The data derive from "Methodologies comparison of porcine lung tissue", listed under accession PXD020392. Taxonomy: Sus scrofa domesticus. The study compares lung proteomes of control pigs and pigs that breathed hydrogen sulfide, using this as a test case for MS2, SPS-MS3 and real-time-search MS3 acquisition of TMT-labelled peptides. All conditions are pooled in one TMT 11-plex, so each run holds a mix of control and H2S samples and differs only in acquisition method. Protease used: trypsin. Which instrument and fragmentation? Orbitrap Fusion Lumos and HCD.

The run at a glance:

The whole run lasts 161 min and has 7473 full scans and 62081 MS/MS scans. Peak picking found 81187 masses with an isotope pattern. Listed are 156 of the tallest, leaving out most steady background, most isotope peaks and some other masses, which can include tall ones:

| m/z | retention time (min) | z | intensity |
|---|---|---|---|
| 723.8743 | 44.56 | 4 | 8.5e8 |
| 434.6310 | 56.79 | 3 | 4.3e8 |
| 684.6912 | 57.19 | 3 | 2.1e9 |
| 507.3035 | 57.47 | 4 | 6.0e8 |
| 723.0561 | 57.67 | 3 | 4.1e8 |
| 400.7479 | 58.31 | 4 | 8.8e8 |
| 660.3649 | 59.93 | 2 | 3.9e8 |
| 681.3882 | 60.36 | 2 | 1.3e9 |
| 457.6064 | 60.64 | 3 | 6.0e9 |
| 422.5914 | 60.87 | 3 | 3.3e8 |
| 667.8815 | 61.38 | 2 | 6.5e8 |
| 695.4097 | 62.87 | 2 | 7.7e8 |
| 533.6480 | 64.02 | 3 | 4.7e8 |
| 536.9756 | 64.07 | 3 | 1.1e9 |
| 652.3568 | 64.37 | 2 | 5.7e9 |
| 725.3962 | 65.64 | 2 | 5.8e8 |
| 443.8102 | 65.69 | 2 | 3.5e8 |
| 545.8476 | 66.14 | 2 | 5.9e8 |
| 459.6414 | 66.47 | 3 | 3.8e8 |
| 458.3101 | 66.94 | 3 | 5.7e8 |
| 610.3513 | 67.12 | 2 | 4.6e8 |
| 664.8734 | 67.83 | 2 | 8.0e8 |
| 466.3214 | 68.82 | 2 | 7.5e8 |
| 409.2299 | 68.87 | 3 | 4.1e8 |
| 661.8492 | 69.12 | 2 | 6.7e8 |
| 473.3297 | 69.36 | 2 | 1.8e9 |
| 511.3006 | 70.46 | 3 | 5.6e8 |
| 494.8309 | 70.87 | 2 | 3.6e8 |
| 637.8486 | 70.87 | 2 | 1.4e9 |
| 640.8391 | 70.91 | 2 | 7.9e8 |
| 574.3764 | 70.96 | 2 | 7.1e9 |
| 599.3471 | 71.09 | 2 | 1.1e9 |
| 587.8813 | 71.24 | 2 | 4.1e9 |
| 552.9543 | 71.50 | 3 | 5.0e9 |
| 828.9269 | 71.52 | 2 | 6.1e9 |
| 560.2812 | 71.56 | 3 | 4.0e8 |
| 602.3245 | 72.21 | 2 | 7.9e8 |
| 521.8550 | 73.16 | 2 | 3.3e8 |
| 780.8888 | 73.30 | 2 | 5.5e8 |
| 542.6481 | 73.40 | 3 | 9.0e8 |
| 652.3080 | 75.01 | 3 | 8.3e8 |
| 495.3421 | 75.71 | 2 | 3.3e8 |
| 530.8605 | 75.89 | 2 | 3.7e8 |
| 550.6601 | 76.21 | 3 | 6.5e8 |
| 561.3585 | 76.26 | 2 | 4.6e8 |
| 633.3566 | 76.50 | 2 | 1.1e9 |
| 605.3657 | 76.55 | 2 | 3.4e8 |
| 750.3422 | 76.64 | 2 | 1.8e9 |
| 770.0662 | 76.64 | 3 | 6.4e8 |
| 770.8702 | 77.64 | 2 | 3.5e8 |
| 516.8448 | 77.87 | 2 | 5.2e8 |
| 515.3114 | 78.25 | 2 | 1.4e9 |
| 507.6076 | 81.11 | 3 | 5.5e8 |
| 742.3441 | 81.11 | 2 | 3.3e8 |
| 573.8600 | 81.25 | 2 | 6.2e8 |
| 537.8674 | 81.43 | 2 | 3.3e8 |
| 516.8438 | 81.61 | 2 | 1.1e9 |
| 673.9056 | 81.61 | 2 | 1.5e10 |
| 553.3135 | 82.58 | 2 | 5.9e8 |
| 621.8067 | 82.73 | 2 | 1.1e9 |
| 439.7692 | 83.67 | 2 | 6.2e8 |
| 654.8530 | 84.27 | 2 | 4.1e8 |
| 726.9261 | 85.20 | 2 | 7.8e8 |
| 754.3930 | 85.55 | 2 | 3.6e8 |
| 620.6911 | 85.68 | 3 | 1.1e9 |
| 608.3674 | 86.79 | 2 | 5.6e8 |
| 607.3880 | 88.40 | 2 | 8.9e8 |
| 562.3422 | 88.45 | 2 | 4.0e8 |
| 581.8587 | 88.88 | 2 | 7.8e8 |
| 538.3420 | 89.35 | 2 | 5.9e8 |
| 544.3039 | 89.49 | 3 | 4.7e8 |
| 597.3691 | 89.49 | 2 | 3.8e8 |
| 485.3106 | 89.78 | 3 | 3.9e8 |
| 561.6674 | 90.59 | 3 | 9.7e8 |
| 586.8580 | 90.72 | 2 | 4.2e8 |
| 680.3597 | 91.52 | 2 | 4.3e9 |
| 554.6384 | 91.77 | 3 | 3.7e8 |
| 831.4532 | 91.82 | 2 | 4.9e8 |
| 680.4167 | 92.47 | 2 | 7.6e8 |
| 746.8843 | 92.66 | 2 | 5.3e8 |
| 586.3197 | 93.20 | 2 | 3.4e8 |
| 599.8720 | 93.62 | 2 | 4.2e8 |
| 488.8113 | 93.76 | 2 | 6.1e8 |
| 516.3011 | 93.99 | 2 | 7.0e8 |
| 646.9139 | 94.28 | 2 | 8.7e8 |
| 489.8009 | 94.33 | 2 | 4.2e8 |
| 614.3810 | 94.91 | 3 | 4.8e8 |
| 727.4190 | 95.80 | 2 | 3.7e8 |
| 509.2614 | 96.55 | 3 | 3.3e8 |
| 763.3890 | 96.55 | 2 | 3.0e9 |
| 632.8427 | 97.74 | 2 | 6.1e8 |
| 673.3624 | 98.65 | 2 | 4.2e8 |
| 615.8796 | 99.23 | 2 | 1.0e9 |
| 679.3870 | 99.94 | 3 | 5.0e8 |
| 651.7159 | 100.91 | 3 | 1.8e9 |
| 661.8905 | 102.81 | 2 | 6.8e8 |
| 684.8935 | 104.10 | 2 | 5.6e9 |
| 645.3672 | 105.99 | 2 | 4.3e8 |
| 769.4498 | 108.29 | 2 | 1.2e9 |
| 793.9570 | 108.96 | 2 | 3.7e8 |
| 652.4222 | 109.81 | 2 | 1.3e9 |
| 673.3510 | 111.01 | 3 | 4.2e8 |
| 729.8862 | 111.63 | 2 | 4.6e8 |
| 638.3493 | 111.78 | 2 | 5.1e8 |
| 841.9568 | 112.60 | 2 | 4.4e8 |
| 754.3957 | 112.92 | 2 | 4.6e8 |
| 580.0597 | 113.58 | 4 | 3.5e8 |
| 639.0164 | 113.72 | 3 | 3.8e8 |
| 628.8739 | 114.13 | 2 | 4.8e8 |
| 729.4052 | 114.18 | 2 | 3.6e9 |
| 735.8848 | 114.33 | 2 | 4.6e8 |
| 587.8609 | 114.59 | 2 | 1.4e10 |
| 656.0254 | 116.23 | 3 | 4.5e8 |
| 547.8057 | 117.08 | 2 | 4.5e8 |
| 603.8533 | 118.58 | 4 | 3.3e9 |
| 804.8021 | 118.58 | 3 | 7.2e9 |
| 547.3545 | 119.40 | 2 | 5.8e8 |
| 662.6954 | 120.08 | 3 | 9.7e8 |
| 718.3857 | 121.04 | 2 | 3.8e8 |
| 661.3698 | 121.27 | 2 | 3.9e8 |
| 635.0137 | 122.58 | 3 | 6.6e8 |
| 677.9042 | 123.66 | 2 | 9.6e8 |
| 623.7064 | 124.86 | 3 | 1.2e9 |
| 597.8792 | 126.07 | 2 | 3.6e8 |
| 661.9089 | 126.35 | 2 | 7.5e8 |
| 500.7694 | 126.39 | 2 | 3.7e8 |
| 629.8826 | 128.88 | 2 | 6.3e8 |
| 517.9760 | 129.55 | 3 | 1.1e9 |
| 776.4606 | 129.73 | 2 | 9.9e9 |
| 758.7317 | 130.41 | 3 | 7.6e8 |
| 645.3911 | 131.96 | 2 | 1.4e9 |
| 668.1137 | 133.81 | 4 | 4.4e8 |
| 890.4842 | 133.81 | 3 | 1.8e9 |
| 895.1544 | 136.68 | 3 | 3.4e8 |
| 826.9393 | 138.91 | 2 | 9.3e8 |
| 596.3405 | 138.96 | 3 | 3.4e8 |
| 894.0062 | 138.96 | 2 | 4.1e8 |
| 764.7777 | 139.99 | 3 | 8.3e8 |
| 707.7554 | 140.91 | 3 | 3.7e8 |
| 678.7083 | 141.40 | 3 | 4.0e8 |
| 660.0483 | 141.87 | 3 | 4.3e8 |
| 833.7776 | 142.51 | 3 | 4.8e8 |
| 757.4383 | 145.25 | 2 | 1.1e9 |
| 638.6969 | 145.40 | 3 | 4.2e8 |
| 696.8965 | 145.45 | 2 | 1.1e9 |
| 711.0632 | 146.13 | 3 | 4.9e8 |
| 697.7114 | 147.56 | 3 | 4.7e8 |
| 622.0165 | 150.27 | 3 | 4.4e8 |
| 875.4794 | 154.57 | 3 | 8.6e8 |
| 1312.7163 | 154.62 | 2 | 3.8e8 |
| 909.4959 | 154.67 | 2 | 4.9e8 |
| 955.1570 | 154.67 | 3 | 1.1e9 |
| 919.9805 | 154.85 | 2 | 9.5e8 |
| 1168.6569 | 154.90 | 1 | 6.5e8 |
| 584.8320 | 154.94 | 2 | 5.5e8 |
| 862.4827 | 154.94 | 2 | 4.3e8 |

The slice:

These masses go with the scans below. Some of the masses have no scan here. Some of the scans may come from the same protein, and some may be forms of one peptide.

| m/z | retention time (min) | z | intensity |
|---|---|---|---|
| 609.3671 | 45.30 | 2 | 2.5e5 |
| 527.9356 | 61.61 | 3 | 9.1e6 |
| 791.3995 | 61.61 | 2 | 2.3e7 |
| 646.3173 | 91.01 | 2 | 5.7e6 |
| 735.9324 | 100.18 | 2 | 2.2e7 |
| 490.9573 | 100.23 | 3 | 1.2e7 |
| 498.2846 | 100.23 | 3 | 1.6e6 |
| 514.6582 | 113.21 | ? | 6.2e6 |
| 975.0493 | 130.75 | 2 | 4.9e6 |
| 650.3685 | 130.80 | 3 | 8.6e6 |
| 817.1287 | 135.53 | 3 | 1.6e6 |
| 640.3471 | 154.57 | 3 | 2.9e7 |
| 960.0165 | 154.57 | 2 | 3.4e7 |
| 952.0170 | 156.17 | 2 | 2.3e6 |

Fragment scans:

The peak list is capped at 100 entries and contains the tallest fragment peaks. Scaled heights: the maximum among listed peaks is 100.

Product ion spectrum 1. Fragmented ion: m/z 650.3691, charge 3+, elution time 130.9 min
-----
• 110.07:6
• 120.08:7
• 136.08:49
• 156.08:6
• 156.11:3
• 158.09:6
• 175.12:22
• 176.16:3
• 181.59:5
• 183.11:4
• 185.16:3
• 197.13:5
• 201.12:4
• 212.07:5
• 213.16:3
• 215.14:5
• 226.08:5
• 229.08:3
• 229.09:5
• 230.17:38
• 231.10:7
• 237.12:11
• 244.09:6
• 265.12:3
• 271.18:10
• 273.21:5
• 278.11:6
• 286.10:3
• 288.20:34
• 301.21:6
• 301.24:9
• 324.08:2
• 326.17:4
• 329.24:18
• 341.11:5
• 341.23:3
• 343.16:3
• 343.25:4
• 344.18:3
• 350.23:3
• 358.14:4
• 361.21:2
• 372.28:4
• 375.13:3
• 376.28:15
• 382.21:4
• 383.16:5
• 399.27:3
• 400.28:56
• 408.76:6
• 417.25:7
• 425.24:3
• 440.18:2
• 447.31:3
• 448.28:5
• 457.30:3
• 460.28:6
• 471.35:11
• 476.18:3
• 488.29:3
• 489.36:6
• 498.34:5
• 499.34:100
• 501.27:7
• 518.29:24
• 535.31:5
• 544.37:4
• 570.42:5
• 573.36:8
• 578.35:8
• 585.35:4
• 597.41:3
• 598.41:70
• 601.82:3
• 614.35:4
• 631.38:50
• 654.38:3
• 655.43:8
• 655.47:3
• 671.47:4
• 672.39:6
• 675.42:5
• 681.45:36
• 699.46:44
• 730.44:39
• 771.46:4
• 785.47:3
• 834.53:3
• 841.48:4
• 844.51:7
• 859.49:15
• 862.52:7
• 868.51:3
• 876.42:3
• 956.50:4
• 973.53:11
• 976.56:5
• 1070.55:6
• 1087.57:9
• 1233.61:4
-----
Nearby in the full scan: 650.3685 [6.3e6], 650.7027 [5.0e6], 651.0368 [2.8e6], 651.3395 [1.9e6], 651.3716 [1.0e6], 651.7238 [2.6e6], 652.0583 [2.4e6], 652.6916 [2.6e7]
What each peak is: y1 +R = 175.12 | y2 +I = 288.20 | y3 +E = 417.25 | y4 +T = 518.29 | y5 +I = 631.38 | y6 +V = 730.44 | y7 +E = 859.49 | y8 +N = 973.53 | y9 +N = 1087.57 | b1 +(tmt)-V = 329.24 | b2 +A = 400.28 | b3 +V = 499.34 | b4 +V = 598.41 | b5 +T = 699.46 | b6 +Y = 862.52 | b7 +N = 976.56 | y1-NH3 = 158.09 | y2-NH3 = 271.18 | y4-NH3 = 501.27 | y5-NH3 = 614.35 | y7-H2O = 841.48 | y8-NH3 = 956.50 | y9-NH3 = 1070.55 | y10-NH3 = 1233.61 | b5-H2O = 681.45 | b6-H2O = 844.51 | a1 = 301.24 | a2 = 372.28 | a3 = 471.35 | a4 = 570.42 | a5 = 671.47 | a6 = 834.53 | internal VT-H2O = 183.11 | internal VI-CO = 185.16 | internal IT-H2O = 197.13 | internal VT = 201.12 | internal VI = 213.16 | internal IT = 215.14 | internal NE-H2O = 226.08 | internal NN = 229.09 | internal TE = 231.10 | internal TY-CO = 237.12 | internal NE = 244.09 | internal TY = 265.12 | internal YN = 278.11 | internal ITE-H2O = 326.17 | internal NEV = 343.16 | internal ITE = 344.18 | internal NNE = 358.14 | immonium Y = 136.08 | whole tag = 230.17
Potential peptides:
1. (tmt)-VAVVTYNNEVITEIR (99%)

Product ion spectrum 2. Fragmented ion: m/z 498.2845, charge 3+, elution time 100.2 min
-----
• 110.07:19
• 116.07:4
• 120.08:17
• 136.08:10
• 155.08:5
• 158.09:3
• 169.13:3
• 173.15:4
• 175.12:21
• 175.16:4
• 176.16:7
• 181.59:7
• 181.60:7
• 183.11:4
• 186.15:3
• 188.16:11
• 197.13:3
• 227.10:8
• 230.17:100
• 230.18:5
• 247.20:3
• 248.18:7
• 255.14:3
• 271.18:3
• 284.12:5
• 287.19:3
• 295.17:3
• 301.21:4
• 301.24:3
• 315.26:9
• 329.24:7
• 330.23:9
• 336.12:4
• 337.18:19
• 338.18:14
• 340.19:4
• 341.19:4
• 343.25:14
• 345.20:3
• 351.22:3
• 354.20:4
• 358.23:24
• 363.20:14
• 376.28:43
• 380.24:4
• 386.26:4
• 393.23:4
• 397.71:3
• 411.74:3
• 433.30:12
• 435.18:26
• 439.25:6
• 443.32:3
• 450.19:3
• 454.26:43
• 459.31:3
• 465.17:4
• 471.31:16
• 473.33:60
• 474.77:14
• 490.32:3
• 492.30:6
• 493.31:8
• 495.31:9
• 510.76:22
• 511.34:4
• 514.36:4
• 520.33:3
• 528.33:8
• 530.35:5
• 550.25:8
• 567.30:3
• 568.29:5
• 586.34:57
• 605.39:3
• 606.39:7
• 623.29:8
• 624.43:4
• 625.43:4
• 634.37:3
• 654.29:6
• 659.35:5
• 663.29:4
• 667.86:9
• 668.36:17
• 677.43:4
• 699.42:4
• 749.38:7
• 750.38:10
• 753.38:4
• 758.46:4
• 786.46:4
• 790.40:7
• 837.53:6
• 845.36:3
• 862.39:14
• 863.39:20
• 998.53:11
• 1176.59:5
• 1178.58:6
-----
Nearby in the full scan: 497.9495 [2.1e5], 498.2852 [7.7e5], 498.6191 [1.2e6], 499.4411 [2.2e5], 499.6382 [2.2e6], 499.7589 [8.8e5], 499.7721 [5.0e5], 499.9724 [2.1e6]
What each peak is: y1 +K(tmt) = 376.28 | y2 +P = 473.33 | y4^2 +PD(na) = 354.20 | y5^2 +S = 397.71 | y6^2 +L = 454.26 | b1 +(tmt)-Q = 358.23 | b2 +L = 471.31 | b3 +D = 586.34 | b4 +L = 699.42 | b5 +S = 786.46 | y4-H2O^2 = 345.20 | a1 = 330.23 | a2 = 443.32 | a5 = 758.46 | internal LSPD(na) = 435.18 | whole tag = 230.17
Potential peptides:
1. (tmt)-QLDLSPDPK(tmt) plus a sodium ion in place of a proton (+21.982 Da), site not determined (90%)

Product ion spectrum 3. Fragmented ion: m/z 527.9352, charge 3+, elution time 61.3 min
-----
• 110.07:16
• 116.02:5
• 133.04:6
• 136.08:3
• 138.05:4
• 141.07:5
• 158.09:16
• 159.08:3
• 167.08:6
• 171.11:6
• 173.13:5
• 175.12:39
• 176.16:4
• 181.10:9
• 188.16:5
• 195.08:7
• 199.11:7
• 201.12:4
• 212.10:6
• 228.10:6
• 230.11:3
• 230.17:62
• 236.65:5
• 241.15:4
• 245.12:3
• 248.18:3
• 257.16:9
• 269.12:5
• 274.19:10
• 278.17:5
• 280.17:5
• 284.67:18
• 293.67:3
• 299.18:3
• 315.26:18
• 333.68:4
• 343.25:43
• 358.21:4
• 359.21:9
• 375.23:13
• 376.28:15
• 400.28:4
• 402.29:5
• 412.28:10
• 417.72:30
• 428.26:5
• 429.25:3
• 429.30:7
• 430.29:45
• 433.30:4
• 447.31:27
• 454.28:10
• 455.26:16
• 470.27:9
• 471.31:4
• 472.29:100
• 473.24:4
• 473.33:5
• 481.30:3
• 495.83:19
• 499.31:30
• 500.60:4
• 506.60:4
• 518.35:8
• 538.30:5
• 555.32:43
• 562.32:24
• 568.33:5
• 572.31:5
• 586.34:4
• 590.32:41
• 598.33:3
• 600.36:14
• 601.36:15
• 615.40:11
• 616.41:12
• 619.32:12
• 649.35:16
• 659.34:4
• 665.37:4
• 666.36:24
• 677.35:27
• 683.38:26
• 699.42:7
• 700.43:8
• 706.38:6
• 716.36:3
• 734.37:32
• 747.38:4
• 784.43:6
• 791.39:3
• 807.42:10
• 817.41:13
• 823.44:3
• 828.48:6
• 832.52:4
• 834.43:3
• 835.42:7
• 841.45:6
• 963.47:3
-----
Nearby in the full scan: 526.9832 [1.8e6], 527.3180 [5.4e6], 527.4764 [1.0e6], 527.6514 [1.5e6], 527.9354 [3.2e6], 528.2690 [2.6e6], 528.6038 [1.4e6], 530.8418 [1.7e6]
What each peak is: y1 +R = 175.12 | y2 +V = 274.19 | y3 +T = 375.23 | y4 +P = 472.29 | y4^2 = 236.65 | y5 +M(ox) = 619.32 | y6 +Q = 747.38 | b1 +(tmt)-I = 343.25 | b2 +S = 430.29 | b3 +C(cam) = 590.32 | b4 +S = 677.35 | b5 +G = 734.37 | b6 +T = 835.42 | b7 +Q = 963.47 | y1-NH3 = 158.09 | y2-NH3 = 257.16 | y3-NH3 = 358.21 | y4-H2O = 454.28 | y4-NH3 = 455.26 | y5-CH4SO = 555.32 | y6-CH4SO = 683.38 | y7-CH4SO = 784.43 | y8-CH4SO = 841.45 | b2-H2O = 412.28 | b3-H2O = 572.31 | b4-H2O = 659.34 | b5-H2O = 716.36 | b6-H2O = 817.41 | a1 = 315.26 | a2 = 402.29 | a3 = 562.32 | a4 = 649.35 | a5 = 706.38 | a6 = 807.42 | prec-CH4SO^3 = 506.60 | internal GT-H2O = 141.07 | internal GT = 159.08 | internal PT-CO = 171.11 | internal TV-CO = 173.13 | internal PT-H2O = 181.10 | internal PT = 199.11 | internal TV = 201.12 | internal TQ-H2O = 212.10 | internal TQ = 230.11 | immonium C(cam) = 133.04 | whole tag = 230.17
Potential peptides:
1. (tmt)-ISC(cam)SGTQM(ox)PTVR (99%)

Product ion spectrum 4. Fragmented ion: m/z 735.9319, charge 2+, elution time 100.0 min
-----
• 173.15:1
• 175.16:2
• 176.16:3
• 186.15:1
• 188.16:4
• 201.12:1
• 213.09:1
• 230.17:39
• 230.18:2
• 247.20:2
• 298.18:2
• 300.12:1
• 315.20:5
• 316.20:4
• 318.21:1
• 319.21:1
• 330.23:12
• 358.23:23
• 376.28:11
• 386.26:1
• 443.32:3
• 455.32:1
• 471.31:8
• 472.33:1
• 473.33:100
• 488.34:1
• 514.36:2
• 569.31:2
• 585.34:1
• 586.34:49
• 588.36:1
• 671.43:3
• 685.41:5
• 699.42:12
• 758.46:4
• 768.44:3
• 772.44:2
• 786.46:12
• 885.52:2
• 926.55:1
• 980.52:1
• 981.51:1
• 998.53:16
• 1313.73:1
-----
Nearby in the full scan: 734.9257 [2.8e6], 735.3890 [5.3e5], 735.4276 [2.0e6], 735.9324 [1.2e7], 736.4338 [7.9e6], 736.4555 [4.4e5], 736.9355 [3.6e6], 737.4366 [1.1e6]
Against scan 2, this peptide measures about 21.98 Da lighter. Shared peaks include that scan's b1, b2, b3, b4, b5, y1 and y2.
What each peak is: y1 +K(tmt) = 376.28 | y2 +P = 473.33 | y3 +D = 588.36 | y4 +P = 685.41 | y5 +S = 772.44 | y6 +L = 885.52 | b1 +(tmt)-Q = 358.23 | b2 +L = 471.31 | b3 +D = 586.34 | b4 +L = 699.42 | b5 +S = 786.46 | b7 +PD = 998.53 | y2-H2O = 455.32 | b3-NH3 = 569.31 | b5-H2O = 768.44 | b7-H2O = 980.52 | b7-NH3 = 981.51 | a1 = 330.23 | a2 = 443.32 | a4 = 671.43 | a5 = 758.46 | internal LS = 201.12 | internal PD = 213.09 | internal LSP = 298.18 | internal SPD = 300.12 | whole tag = 230.17
Potential peptides:
1. (tmt)-QLDLSPDPK(tmt) (99%)

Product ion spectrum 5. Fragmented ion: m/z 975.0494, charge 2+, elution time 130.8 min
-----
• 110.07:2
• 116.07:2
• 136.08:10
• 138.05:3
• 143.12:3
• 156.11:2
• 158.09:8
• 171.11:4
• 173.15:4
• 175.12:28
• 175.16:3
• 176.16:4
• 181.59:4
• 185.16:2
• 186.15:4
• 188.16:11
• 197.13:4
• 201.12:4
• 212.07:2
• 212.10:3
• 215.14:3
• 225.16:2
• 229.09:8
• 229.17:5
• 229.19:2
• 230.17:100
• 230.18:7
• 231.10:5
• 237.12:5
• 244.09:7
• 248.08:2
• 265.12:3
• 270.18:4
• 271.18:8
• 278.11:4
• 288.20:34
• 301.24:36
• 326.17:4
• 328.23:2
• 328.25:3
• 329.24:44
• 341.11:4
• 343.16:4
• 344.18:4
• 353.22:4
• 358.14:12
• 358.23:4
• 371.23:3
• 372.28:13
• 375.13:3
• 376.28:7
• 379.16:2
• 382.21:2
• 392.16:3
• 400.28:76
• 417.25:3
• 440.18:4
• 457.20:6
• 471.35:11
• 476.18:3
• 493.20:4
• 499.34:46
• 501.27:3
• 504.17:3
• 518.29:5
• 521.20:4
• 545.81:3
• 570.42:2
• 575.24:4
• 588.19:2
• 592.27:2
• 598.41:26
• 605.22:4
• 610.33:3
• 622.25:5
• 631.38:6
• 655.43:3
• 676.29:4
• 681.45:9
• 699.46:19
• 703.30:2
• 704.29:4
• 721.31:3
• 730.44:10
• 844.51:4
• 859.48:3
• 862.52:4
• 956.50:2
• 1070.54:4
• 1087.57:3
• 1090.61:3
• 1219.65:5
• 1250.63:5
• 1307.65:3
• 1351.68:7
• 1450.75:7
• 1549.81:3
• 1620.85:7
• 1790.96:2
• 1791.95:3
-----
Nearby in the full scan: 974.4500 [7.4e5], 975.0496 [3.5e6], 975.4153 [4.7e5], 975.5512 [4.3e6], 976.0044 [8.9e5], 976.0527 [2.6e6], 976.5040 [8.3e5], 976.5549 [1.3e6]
Same neutral mass as scan 1, in a different charge state and at about the same time. The peaks in common include scan 1's y1, y2, y3, y4, y5, y6, y7 and y9.
What each peak is: y1 +R = 175.12 | y2 +I = 288.20 | y3 +E = 417.25 | y4 +T = 518.29 | y5 +I = 631.38 | y6 +V = 730.44 | y7 +E = 859.48 | y9 +NN = 1087.57 | y10 +Y = 1250.63 | y11 +T = 1351.68 | y12 +V = 1450.75 | y13 +V = 1549.81 | y14 +A = 1620.85 | b1 +(tmt)-V = 329.24 | b2 +A = 400.28 | b3 +V = 499.34 | b4 +V = 598.41 | b5 +T = 699.46 | b6 +Y = 862.52 | b8 +NN = 1090.61 | b9 +E = 1219.65 | y1-NH3 = 158.09 | y2-NH3 = 271.18 | y4-NH3 = 501.27 | y8-NH3 = 956.50 | y9-NH3 = 1070.54 | b5-H2O = 681.45 | b6-H2O = 844.51 | a1 = 301.24 | a2 = 372.28 | a3 = 471.35 | a4 = 570.42 | internal AV-CO = 143.12 | internal AV = 171.11 | internal IT-H2O = 197.13 | internal VT = 201.12 | internal IT = 215.14 | internal NN = 229.09 | internal TE = 231.10 | internal TY-CO = 237.12 | internal NE = 244.09 | internal TY = 265.12 | internal AVV = 270.18 | internal YN = 278.11 | internal ITE-H2O = 326.17 | internal NEV = 343.16 | internal ITE = 344.18 | internal NNE = 358.14 | internal AVVT = 371.23 | internal TYN = 379.16 | internal YNN = 392.16 | internal NNEV = 457.20 | internal TYNN = 493.20 | internal YNNE = 521.20 | immonium Y = 136.08 | whole tag = 230.17
Potential peptides:
1. (tmt)-VAVVTYNNEVITEIR (99%)

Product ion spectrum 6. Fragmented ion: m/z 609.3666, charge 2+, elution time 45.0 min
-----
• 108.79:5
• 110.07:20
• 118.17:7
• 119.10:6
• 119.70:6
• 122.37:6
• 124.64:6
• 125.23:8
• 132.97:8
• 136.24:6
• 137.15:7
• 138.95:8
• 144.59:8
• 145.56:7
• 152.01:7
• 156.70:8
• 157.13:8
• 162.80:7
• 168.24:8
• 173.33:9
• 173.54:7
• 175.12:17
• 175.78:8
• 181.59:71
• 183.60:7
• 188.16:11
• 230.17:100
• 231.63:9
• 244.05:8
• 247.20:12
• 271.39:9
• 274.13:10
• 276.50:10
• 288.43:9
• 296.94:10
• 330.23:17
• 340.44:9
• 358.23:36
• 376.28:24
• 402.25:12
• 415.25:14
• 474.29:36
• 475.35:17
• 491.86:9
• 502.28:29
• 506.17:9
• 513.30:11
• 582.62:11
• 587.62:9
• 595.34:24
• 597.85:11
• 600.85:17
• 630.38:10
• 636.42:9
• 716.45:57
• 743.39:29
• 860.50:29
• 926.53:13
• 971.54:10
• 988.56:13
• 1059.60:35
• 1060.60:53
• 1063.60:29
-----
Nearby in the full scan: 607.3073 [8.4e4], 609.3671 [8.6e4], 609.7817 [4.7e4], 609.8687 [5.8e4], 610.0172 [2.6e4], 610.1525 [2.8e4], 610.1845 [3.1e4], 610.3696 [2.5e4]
What each peak is: y1 +K(tmt) = 376.28 | y2 +V = 475.35 | y5 +PGS = 716.45 | y7 +GS = 860.50 | b1 +(tmt)-Q = 358.23 | b2 +G = 415.25 | b3 +S = 502.28 | b6 +PGS = 743.39 | a1 = 330.23 | a3 = 474.29 | prec-NH3^2 = 600.85 | whole tag = 230.17
Potential peptides:
1. (tmt)-QGSPGSVK(tmt) (90%)

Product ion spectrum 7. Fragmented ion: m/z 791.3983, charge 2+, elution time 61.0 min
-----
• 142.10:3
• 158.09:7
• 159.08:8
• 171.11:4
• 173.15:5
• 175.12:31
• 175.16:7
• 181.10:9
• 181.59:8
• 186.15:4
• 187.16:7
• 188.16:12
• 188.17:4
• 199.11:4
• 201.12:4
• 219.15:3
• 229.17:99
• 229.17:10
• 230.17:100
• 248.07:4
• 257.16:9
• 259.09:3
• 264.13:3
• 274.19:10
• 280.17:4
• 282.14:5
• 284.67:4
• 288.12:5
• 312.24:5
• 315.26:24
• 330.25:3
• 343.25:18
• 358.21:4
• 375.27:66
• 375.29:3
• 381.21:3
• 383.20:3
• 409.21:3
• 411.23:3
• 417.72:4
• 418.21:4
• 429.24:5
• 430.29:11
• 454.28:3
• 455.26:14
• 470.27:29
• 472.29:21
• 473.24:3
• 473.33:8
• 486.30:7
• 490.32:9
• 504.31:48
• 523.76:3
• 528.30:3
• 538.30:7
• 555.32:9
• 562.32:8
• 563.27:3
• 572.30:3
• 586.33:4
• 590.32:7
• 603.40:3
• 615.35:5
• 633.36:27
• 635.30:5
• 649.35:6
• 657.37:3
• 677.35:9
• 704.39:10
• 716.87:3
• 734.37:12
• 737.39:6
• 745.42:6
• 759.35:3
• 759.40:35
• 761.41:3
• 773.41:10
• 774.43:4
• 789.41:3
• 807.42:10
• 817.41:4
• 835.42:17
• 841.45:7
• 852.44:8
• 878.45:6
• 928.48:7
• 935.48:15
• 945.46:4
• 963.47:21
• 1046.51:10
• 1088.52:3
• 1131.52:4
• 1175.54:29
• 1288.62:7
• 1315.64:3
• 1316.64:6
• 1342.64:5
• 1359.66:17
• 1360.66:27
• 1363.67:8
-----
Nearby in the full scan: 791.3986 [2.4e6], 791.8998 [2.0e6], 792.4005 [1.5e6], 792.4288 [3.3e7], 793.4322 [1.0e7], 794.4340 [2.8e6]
The same neutral mass as scan 3, at another charge and at about the same time. Shared peaks include that scan's b3, b4, b5, b6, b7, y1, y2 and y4.
What each peak is: y1 +R = 175.12 | y2 +V = 274.19 | y4 +PT = 472.29 | b1 +(tmt)-I = 343.25 | b2 +S = 430.29 | b3 +C(cam) = 590.32 | b4 +S = 677.35 | b5 +G = 734.37 | b6 +T = 835.42 | b7 +Q = 963.47 | y1-NH3 = 158.09 | y2-NH3 = 257.16 | y3-NH3 = 358.21 | y4-H2O = 454.28 | y4-NH3 = 455.26 | y5-CH4SO = 555.32 | y8-CH4SO = 841.45 | y9-CH4SO = 928.48 | y10-CH4SO = 1088.52 | y11-CH4SO = 1175.54 | b3-H2O = 572.30 | b6-H2O = 817.41 | b7-H2O = 945.46 | b8-CH4SO = 1046.51 | a1 = 315.26 | a3 = 562.32 | a4 = 649.35 | a6 = 807.42 | a7 = 935.48 | prec-CH4SO^2 = 759.40 | whole tag = 230.17
Potential peptides:
1. (tmt)-ISC(cam)SGTQM(ox)PTVR (99%)

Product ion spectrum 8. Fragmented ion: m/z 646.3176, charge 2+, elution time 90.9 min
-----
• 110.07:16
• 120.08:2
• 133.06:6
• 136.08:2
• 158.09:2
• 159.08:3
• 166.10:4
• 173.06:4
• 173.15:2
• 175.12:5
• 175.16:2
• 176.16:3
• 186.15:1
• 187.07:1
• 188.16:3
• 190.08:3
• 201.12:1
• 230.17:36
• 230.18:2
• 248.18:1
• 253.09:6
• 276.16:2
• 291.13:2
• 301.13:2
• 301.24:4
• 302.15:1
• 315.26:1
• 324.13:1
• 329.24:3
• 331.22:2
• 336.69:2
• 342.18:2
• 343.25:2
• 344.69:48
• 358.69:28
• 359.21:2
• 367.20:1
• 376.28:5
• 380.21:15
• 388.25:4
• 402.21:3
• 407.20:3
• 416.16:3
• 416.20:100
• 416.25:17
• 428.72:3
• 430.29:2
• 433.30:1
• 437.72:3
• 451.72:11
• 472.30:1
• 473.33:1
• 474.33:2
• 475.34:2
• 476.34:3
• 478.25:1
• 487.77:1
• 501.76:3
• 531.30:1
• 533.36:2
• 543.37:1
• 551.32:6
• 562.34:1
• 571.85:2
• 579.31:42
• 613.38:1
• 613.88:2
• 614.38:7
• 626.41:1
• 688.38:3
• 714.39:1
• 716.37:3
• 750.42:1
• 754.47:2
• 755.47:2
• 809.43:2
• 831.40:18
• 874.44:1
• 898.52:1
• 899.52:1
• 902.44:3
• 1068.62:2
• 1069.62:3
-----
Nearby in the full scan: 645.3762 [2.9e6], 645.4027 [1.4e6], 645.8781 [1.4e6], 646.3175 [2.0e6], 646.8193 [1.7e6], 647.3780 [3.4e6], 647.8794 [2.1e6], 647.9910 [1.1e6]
What each peak is: y1 +N = 133.06 | y2 +G = 190.08 | y3 +T = 291.13 | b1 +(tmt)-W = 416.25 | b2 +Y = 579.31 | b3 +H = 716.37 | b4 +D = 831.40 | b4^2 = 416.20 | b5 +A = 902.44 | b5^2 = 451.72 | y2-NH3 = 173.06 | b4-H2O^2 = 407.20 | a1 = 388.25 | a2 = 551.32 | a3 = 688.38 | a5 = 874.44 | internal TG = 159.08 | internal DA = 187.07 | internal VT = 201.12 | internal HD = 253.09 | internal YH = 301.13 | internal HDA = 324.13 | internal YHD = 416.16 | immonium H = 110.07 | immonium Y = 136.08 | whole tag = 230.17
Potential peptides:
1. (tmt)-WYHDAVTGN (99%)

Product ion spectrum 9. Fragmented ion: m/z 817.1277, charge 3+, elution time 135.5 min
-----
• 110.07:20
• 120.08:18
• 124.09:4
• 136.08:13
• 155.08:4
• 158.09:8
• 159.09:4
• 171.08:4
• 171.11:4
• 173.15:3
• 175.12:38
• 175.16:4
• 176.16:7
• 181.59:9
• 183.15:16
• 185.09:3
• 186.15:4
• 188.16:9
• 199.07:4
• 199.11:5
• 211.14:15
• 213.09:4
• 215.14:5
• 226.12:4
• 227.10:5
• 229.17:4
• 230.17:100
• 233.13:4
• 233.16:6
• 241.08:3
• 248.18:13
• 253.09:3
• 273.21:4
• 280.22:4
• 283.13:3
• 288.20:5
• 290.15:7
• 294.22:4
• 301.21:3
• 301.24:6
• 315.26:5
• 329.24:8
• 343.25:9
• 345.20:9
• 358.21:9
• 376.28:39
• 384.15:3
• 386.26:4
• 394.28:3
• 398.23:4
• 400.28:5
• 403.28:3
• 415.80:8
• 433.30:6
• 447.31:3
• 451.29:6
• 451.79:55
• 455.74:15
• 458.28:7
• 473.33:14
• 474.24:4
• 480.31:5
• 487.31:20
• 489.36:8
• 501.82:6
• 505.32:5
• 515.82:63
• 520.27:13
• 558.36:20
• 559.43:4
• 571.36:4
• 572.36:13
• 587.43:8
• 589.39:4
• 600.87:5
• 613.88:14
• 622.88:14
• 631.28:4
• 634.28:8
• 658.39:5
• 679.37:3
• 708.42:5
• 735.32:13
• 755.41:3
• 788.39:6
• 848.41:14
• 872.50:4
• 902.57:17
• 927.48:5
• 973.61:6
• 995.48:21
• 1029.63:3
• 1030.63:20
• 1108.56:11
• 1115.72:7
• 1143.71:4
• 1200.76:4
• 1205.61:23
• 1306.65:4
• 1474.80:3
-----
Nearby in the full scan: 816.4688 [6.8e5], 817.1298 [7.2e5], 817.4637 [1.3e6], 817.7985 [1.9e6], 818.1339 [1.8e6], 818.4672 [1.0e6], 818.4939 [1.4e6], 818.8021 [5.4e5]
What each peak is: y1 +R = 175.12 | y2 +D = 290.15 | y5 +SQE = 634.28 | y6 +T = 735.32 | y7 +L = 848.41 | y8 +F = 995.48 | y9 +L = 1108.56 | y10 +P = 1205.61 | y11 +T = 1306.65 | b1 +(tmt)-K(tmt) = 587.43 | b1^2 = 294.22 | b3^2 +LS = 394.28 | b4 +D = 902.57 | b4^2 = 451.79 | b5 +A = 973.61 | b5^2 = 487.31 | b6 +G = 1030.63 | b6^2 = 515.82 | b7 +I = 1143.71 | b7^2 = 572.36 | b8^2 +T = 622.88 | y1-NH3 = 158.09 | b8-H2O^2 = 613.88 | a1 = 559.43 | a7 = 1115.72 | internal GI = 171.11 | internal PL-CO = 183.15 | internal TP = 199.11 | internal PL = 211.14 | internal IT = 215.14 | internal PLF = 358.21 | immonium F = 120.08 | whole tag = 230.17
Potential peptides:
1. (tmt)-K(tmt)LSDAGITPLFLTSQEDR (99%)

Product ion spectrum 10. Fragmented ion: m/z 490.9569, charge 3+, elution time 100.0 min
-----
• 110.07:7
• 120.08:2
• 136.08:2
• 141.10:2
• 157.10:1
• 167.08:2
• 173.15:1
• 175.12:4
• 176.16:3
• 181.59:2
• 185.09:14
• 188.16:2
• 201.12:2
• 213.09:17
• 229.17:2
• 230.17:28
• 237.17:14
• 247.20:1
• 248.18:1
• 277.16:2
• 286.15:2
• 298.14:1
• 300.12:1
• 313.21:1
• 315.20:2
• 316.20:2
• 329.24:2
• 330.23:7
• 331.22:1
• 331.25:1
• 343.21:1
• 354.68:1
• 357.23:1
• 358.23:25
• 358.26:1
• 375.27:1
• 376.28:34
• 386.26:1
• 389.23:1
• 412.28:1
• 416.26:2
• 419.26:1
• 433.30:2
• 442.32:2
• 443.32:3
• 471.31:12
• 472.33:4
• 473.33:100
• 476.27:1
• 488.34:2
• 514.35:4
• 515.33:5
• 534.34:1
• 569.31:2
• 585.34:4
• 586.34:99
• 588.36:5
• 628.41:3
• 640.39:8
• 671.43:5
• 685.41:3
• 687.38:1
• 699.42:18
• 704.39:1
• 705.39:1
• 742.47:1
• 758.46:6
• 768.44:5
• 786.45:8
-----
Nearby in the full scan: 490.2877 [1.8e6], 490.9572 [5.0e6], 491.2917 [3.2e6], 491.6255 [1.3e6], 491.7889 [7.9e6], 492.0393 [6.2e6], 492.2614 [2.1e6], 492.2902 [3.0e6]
Same neutral mass as scan 4, in a different charge state and at about the same time. Shared peaks include that scan's b2, b3, b4, b5, y1, y2, y3 and y4.
What each peak is: y1 +K(tmt) = 376.28 | y2 +P = 473.33 | y2^2 = 237.17 | y3 +D = 588.36 | y4 +P = 685.41 | y4^2 = 343.21 | b1 +(tmt)-Q = 358.23 | b2 +L = 471.31 | b3 +D = 586.34 | b4 +L = 699.42 | b5 +S = 786.45 | y1-H2O = 358.26 | b3-NH3 = 569.31 | b5-H2O = 768.44 | a1 = 330.23 | a2 = 443.32 | a4 = 671.43 | a5 = 758.46 | internal SP-CO = 157.10 | internal SP-H2O = 167.08 | internal SP = 185.09 | internal LS = 201.12 | internal PD = 213.09 | internal SPD = 300.12 | whole tag = 230.17
Potential peptides:
1. (tmt)-QLDLSPDPK(tmt) (99%)
Further peaks fit a co-eluting peptide: (tmt)-M(ox)VLDHLVIQR, charge 3, m/z 490.29; its peaks: y1 = 175.12 | y3 = 416.26 | b2 = 476.27 | y4 = 515.33 | y5 = 628.41 | b4 = 704.39

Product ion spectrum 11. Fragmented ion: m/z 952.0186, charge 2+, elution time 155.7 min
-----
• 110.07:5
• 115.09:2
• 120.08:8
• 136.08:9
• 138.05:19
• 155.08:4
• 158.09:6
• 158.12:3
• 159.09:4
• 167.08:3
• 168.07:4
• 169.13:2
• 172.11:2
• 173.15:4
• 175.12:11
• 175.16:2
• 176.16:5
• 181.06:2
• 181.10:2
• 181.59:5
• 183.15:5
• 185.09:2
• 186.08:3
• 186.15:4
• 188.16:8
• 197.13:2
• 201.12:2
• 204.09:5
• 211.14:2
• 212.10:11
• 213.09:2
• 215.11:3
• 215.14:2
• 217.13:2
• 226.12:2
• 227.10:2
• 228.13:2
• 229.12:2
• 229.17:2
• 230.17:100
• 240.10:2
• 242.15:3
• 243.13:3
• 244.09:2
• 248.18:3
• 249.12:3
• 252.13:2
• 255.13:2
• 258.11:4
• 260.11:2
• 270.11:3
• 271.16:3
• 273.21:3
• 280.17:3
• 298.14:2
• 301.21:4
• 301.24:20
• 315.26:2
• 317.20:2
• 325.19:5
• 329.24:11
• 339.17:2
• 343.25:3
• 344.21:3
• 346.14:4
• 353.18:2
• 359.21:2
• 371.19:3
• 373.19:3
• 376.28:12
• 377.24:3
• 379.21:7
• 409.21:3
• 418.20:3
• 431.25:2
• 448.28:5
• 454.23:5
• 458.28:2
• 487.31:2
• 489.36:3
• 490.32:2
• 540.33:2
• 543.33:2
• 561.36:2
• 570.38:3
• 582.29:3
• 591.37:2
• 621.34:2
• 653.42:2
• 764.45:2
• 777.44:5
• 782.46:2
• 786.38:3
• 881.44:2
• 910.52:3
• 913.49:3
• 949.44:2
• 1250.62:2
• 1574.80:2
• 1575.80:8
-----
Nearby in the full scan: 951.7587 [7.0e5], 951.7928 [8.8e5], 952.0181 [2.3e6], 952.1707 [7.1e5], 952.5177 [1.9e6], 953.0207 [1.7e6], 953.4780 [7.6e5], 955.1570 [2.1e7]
What each peak is: y1 +R = 175.12 | y3 +FG = 379.21 | y5 +LE = 621.34 | y10 = 1250.62 | y13 +PNL = 1574.80 | b1 +(tmt)-V = 329.24 | b3 +PN = 540.33 | b4 +L = 653.42 | b5 +E = 782.46 | b6 +Q = 910.52 | y1-NH3 = 158.09 | y2-NH3 = 215.11 | b5-H2O = 764.45 | a1 = 301.24 | immonium F = 120.08 | whole tag = 230.17
Potential peptides:
1. (tmt)-VPNLEQLMQLEFGR (99%)

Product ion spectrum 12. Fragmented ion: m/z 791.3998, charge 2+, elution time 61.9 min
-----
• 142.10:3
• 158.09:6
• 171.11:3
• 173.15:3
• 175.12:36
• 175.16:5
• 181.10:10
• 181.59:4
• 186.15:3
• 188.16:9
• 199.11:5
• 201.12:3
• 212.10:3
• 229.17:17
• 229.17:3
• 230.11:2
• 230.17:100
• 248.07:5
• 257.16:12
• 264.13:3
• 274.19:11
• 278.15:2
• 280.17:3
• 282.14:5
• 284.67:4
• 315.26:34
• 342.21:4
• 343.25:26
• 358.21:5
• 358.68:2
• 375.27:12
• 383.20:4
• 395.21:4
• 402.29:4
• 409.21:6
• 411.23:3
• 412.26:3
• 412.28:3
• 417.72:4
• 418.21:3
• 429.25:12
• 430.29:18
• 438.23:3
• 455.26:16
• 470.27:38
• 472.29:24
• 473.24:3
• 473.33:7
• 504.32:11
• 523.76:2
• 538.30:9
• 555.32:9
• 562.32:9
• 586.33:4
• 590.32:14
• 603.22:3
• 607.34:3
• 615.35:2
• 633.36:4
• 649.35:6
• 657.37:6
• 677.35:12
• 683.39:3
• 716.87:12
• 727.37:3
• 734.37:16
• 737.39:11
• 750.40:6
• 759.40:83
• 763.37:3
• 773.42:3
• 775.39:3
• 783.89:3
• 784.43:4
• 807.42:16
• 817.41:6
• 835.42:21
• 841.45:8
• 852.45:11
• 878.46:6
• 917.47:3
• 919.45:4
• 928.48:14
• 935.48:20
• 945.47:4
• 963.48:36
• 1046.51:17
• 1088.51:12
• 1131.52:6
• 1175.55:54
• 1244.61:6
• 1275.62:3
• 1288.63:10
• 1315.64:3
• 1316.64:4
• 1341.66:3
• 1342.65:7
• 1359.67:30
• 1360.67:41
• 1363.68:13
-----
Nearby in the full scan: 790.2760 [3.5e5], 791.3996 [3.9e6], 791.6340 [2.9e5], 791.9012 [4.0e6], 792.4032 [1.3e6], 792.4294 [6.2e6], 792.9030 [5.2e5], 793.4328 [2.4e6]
Same neutral mass as scan 3, in a different charge state. The peaks in common include that scan's b3, b4, b5, b6, b7, y1, y2 and y4.
What each peak is: y1 +R = 175.12 | y2 +V = 274.19 | y4 +PT = 472.29 | b1 +(tmt)-I = 343.25 | b2 +S = 430.29 | b3 +C(cam) = 590.32 | b4 +S = 677.35 | b5 +G = 734.37 | b6 +T = 835.42 | b7 +Q = 963.48 | y1-NH3 = 158.09 | y2-NH3 = 257.16 | y3-NH3 = 358.21 | y4-NH3 = 455.26 | y5-CH4SO = 555.32 | y6-CH4SO = 683.39 | y7-CH4SO = 784.43 | y8-CH4SO = 841.45 | y9-CH4SO = 928.48 | y10-CH4SO = 1088.51 | y11-CH4SO = 1175.55 | b2-H2O = 412.28 | b6-H2O = 817.41 | b7-H2O = 945.47 | b8-CH4SO = 1046.51 | b10-CH4SO = 1244.61 | a1 = 315.26 | a2 = 402.29 | a3 = 562.32 | a4 = 649.35 | a6 = 807.42 | a7 = 935.48 | prec-CH4SO^2 = 759.40 | whole tag = 230.17
Potential peptides:
1. (tmt)-ISC(cam)SGTQM(ox)PTVR (99%)

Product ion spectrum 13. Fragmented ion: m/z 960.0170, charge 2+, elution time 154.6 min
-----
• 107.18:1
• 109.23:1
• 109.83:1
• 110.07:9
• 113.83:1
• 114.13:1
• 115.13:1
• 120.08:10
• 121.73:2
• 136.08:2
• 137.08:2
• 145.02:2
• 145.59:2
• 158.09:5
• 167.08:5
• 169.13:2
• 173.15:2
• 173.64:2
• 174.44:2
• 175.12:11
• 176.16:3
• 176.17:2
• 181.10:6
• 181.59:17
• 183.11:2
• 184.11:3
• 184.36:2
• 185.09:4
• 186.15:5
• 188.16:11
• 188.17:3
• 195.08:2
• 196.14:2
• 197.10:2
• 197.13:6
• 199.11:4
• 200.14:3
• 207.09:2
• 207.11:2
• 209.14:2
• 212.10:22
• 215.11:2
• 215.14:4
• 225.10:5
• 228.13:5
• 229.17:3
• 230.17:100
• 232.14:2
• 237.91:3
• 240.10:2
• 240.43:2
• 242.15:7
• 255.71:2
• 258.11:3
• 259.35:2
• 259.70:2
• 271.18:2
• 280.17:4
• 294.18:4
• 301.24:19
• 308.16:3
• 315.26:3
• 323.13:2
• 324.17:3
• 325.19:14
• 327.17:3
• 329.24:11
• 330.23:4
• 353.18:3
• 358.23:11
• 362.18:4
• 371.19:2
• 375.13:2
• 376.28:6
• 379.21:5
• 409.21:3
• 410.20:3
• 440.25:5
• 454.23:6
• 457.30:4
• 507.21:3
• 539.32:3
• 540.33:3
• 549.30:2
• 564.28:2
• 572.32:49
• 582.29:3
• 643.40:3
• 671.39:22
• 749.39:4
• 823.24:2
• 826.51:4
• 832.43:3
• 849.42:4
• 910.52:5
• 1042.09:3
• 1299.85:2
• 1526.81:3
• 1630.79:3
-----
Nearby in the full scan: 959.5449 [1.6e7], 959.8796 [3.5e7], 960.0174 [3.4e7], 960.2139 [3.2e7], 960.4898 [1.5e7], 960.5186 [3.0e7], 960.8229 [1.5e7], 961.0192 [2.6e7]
Compared with scan 11, this peptide measures about 16.00 Da heavier. The peaks in common include scan 11's b1, b3, b6, y1 and y3.
What each peak is: y1 +R = 175.12 | y2 +G = 232.14 | y3 +F = 379.21 | y6 +QLE = 749.39 | b1 +(tmt)-V = 329.24 | b3 +PN = 540.33 | b6 +LEQ = 910.52 | y1-NH3 = 158.09 | y2-NH3 = 215.11 | y3-NH3 = 362.18 | y7-CH4SO = 832.43 | a1 = 301.24 | immonium F = 120.08 | whole tag = 230.17
Potential peptides:
1. (tmt)-VPNLEQLM(ox)QLEFGR (90%)

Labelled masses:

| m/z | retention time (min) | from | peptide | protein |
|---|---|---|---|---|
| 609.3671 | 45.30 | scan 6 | (tmt)-QGSPGSVK(tmt) | COL6A3 |
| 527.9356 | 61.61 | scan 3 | (tmt)-ISC(cam)SGTQM(ox)PTVR | COL6A3 |
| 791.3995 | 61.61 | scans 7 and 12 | (tmt)-ISC(cam)SGTQM(ox)PTVR | COL6A3 |
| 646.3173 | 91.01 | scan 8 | (tmt)-WYHDAVTGN | COL6A3 |
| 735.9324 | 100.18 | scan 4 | (tmt)-QLDLSPDPK(tmt) | COL6A3 |
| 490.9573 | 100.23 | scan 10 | (tmt)-QLDLSPDPK(tmt) | COL6A3 |
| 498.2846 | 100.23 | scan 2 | (tmt)-QLDLSPDPK(tmt) and a sodium ion in place of a proton (+21.982 Da), position not fixed by the fragments | COL6A3 |
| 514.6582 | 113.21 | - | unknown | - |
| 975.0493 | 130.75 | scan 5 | (tmt)-VAVVTYNNEVITEIR | COL6A3 |
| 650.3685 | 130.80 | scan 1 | (tmt)-VAVVTYNNEVITEIR | COL6A3 |
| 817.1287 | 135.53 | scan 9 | (tmt)-K(tmt)LSDAGITPLFLTSQEDR | COL6A3 |
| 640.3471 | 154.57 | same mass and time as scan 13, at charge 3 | (tmt)-VPNLEQLM(ox)QLEFGR | COL6A3 |
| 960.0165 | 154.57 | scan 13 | (tmt)-VPNLEQLM(ox)QLEFGR | COL6A3 |
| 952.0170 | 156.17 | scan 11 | (tmt)-VPNLEQLMQLEFGR | COL6A3 |

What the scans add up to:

- Scans 1, 2, 3, 4, 5, 6, 7, 8, 9, 10, 11, 12 and 13: 7 peptides of Collagen alpha-3(VI) chain (COL6A3, A0A8D0XST9). These scans cover residues 1874-1885, 1938-1945, 1984-1997, 2444-2458, 2531-2548, 2647-2655 and 3142-3150 of its 3191 residues.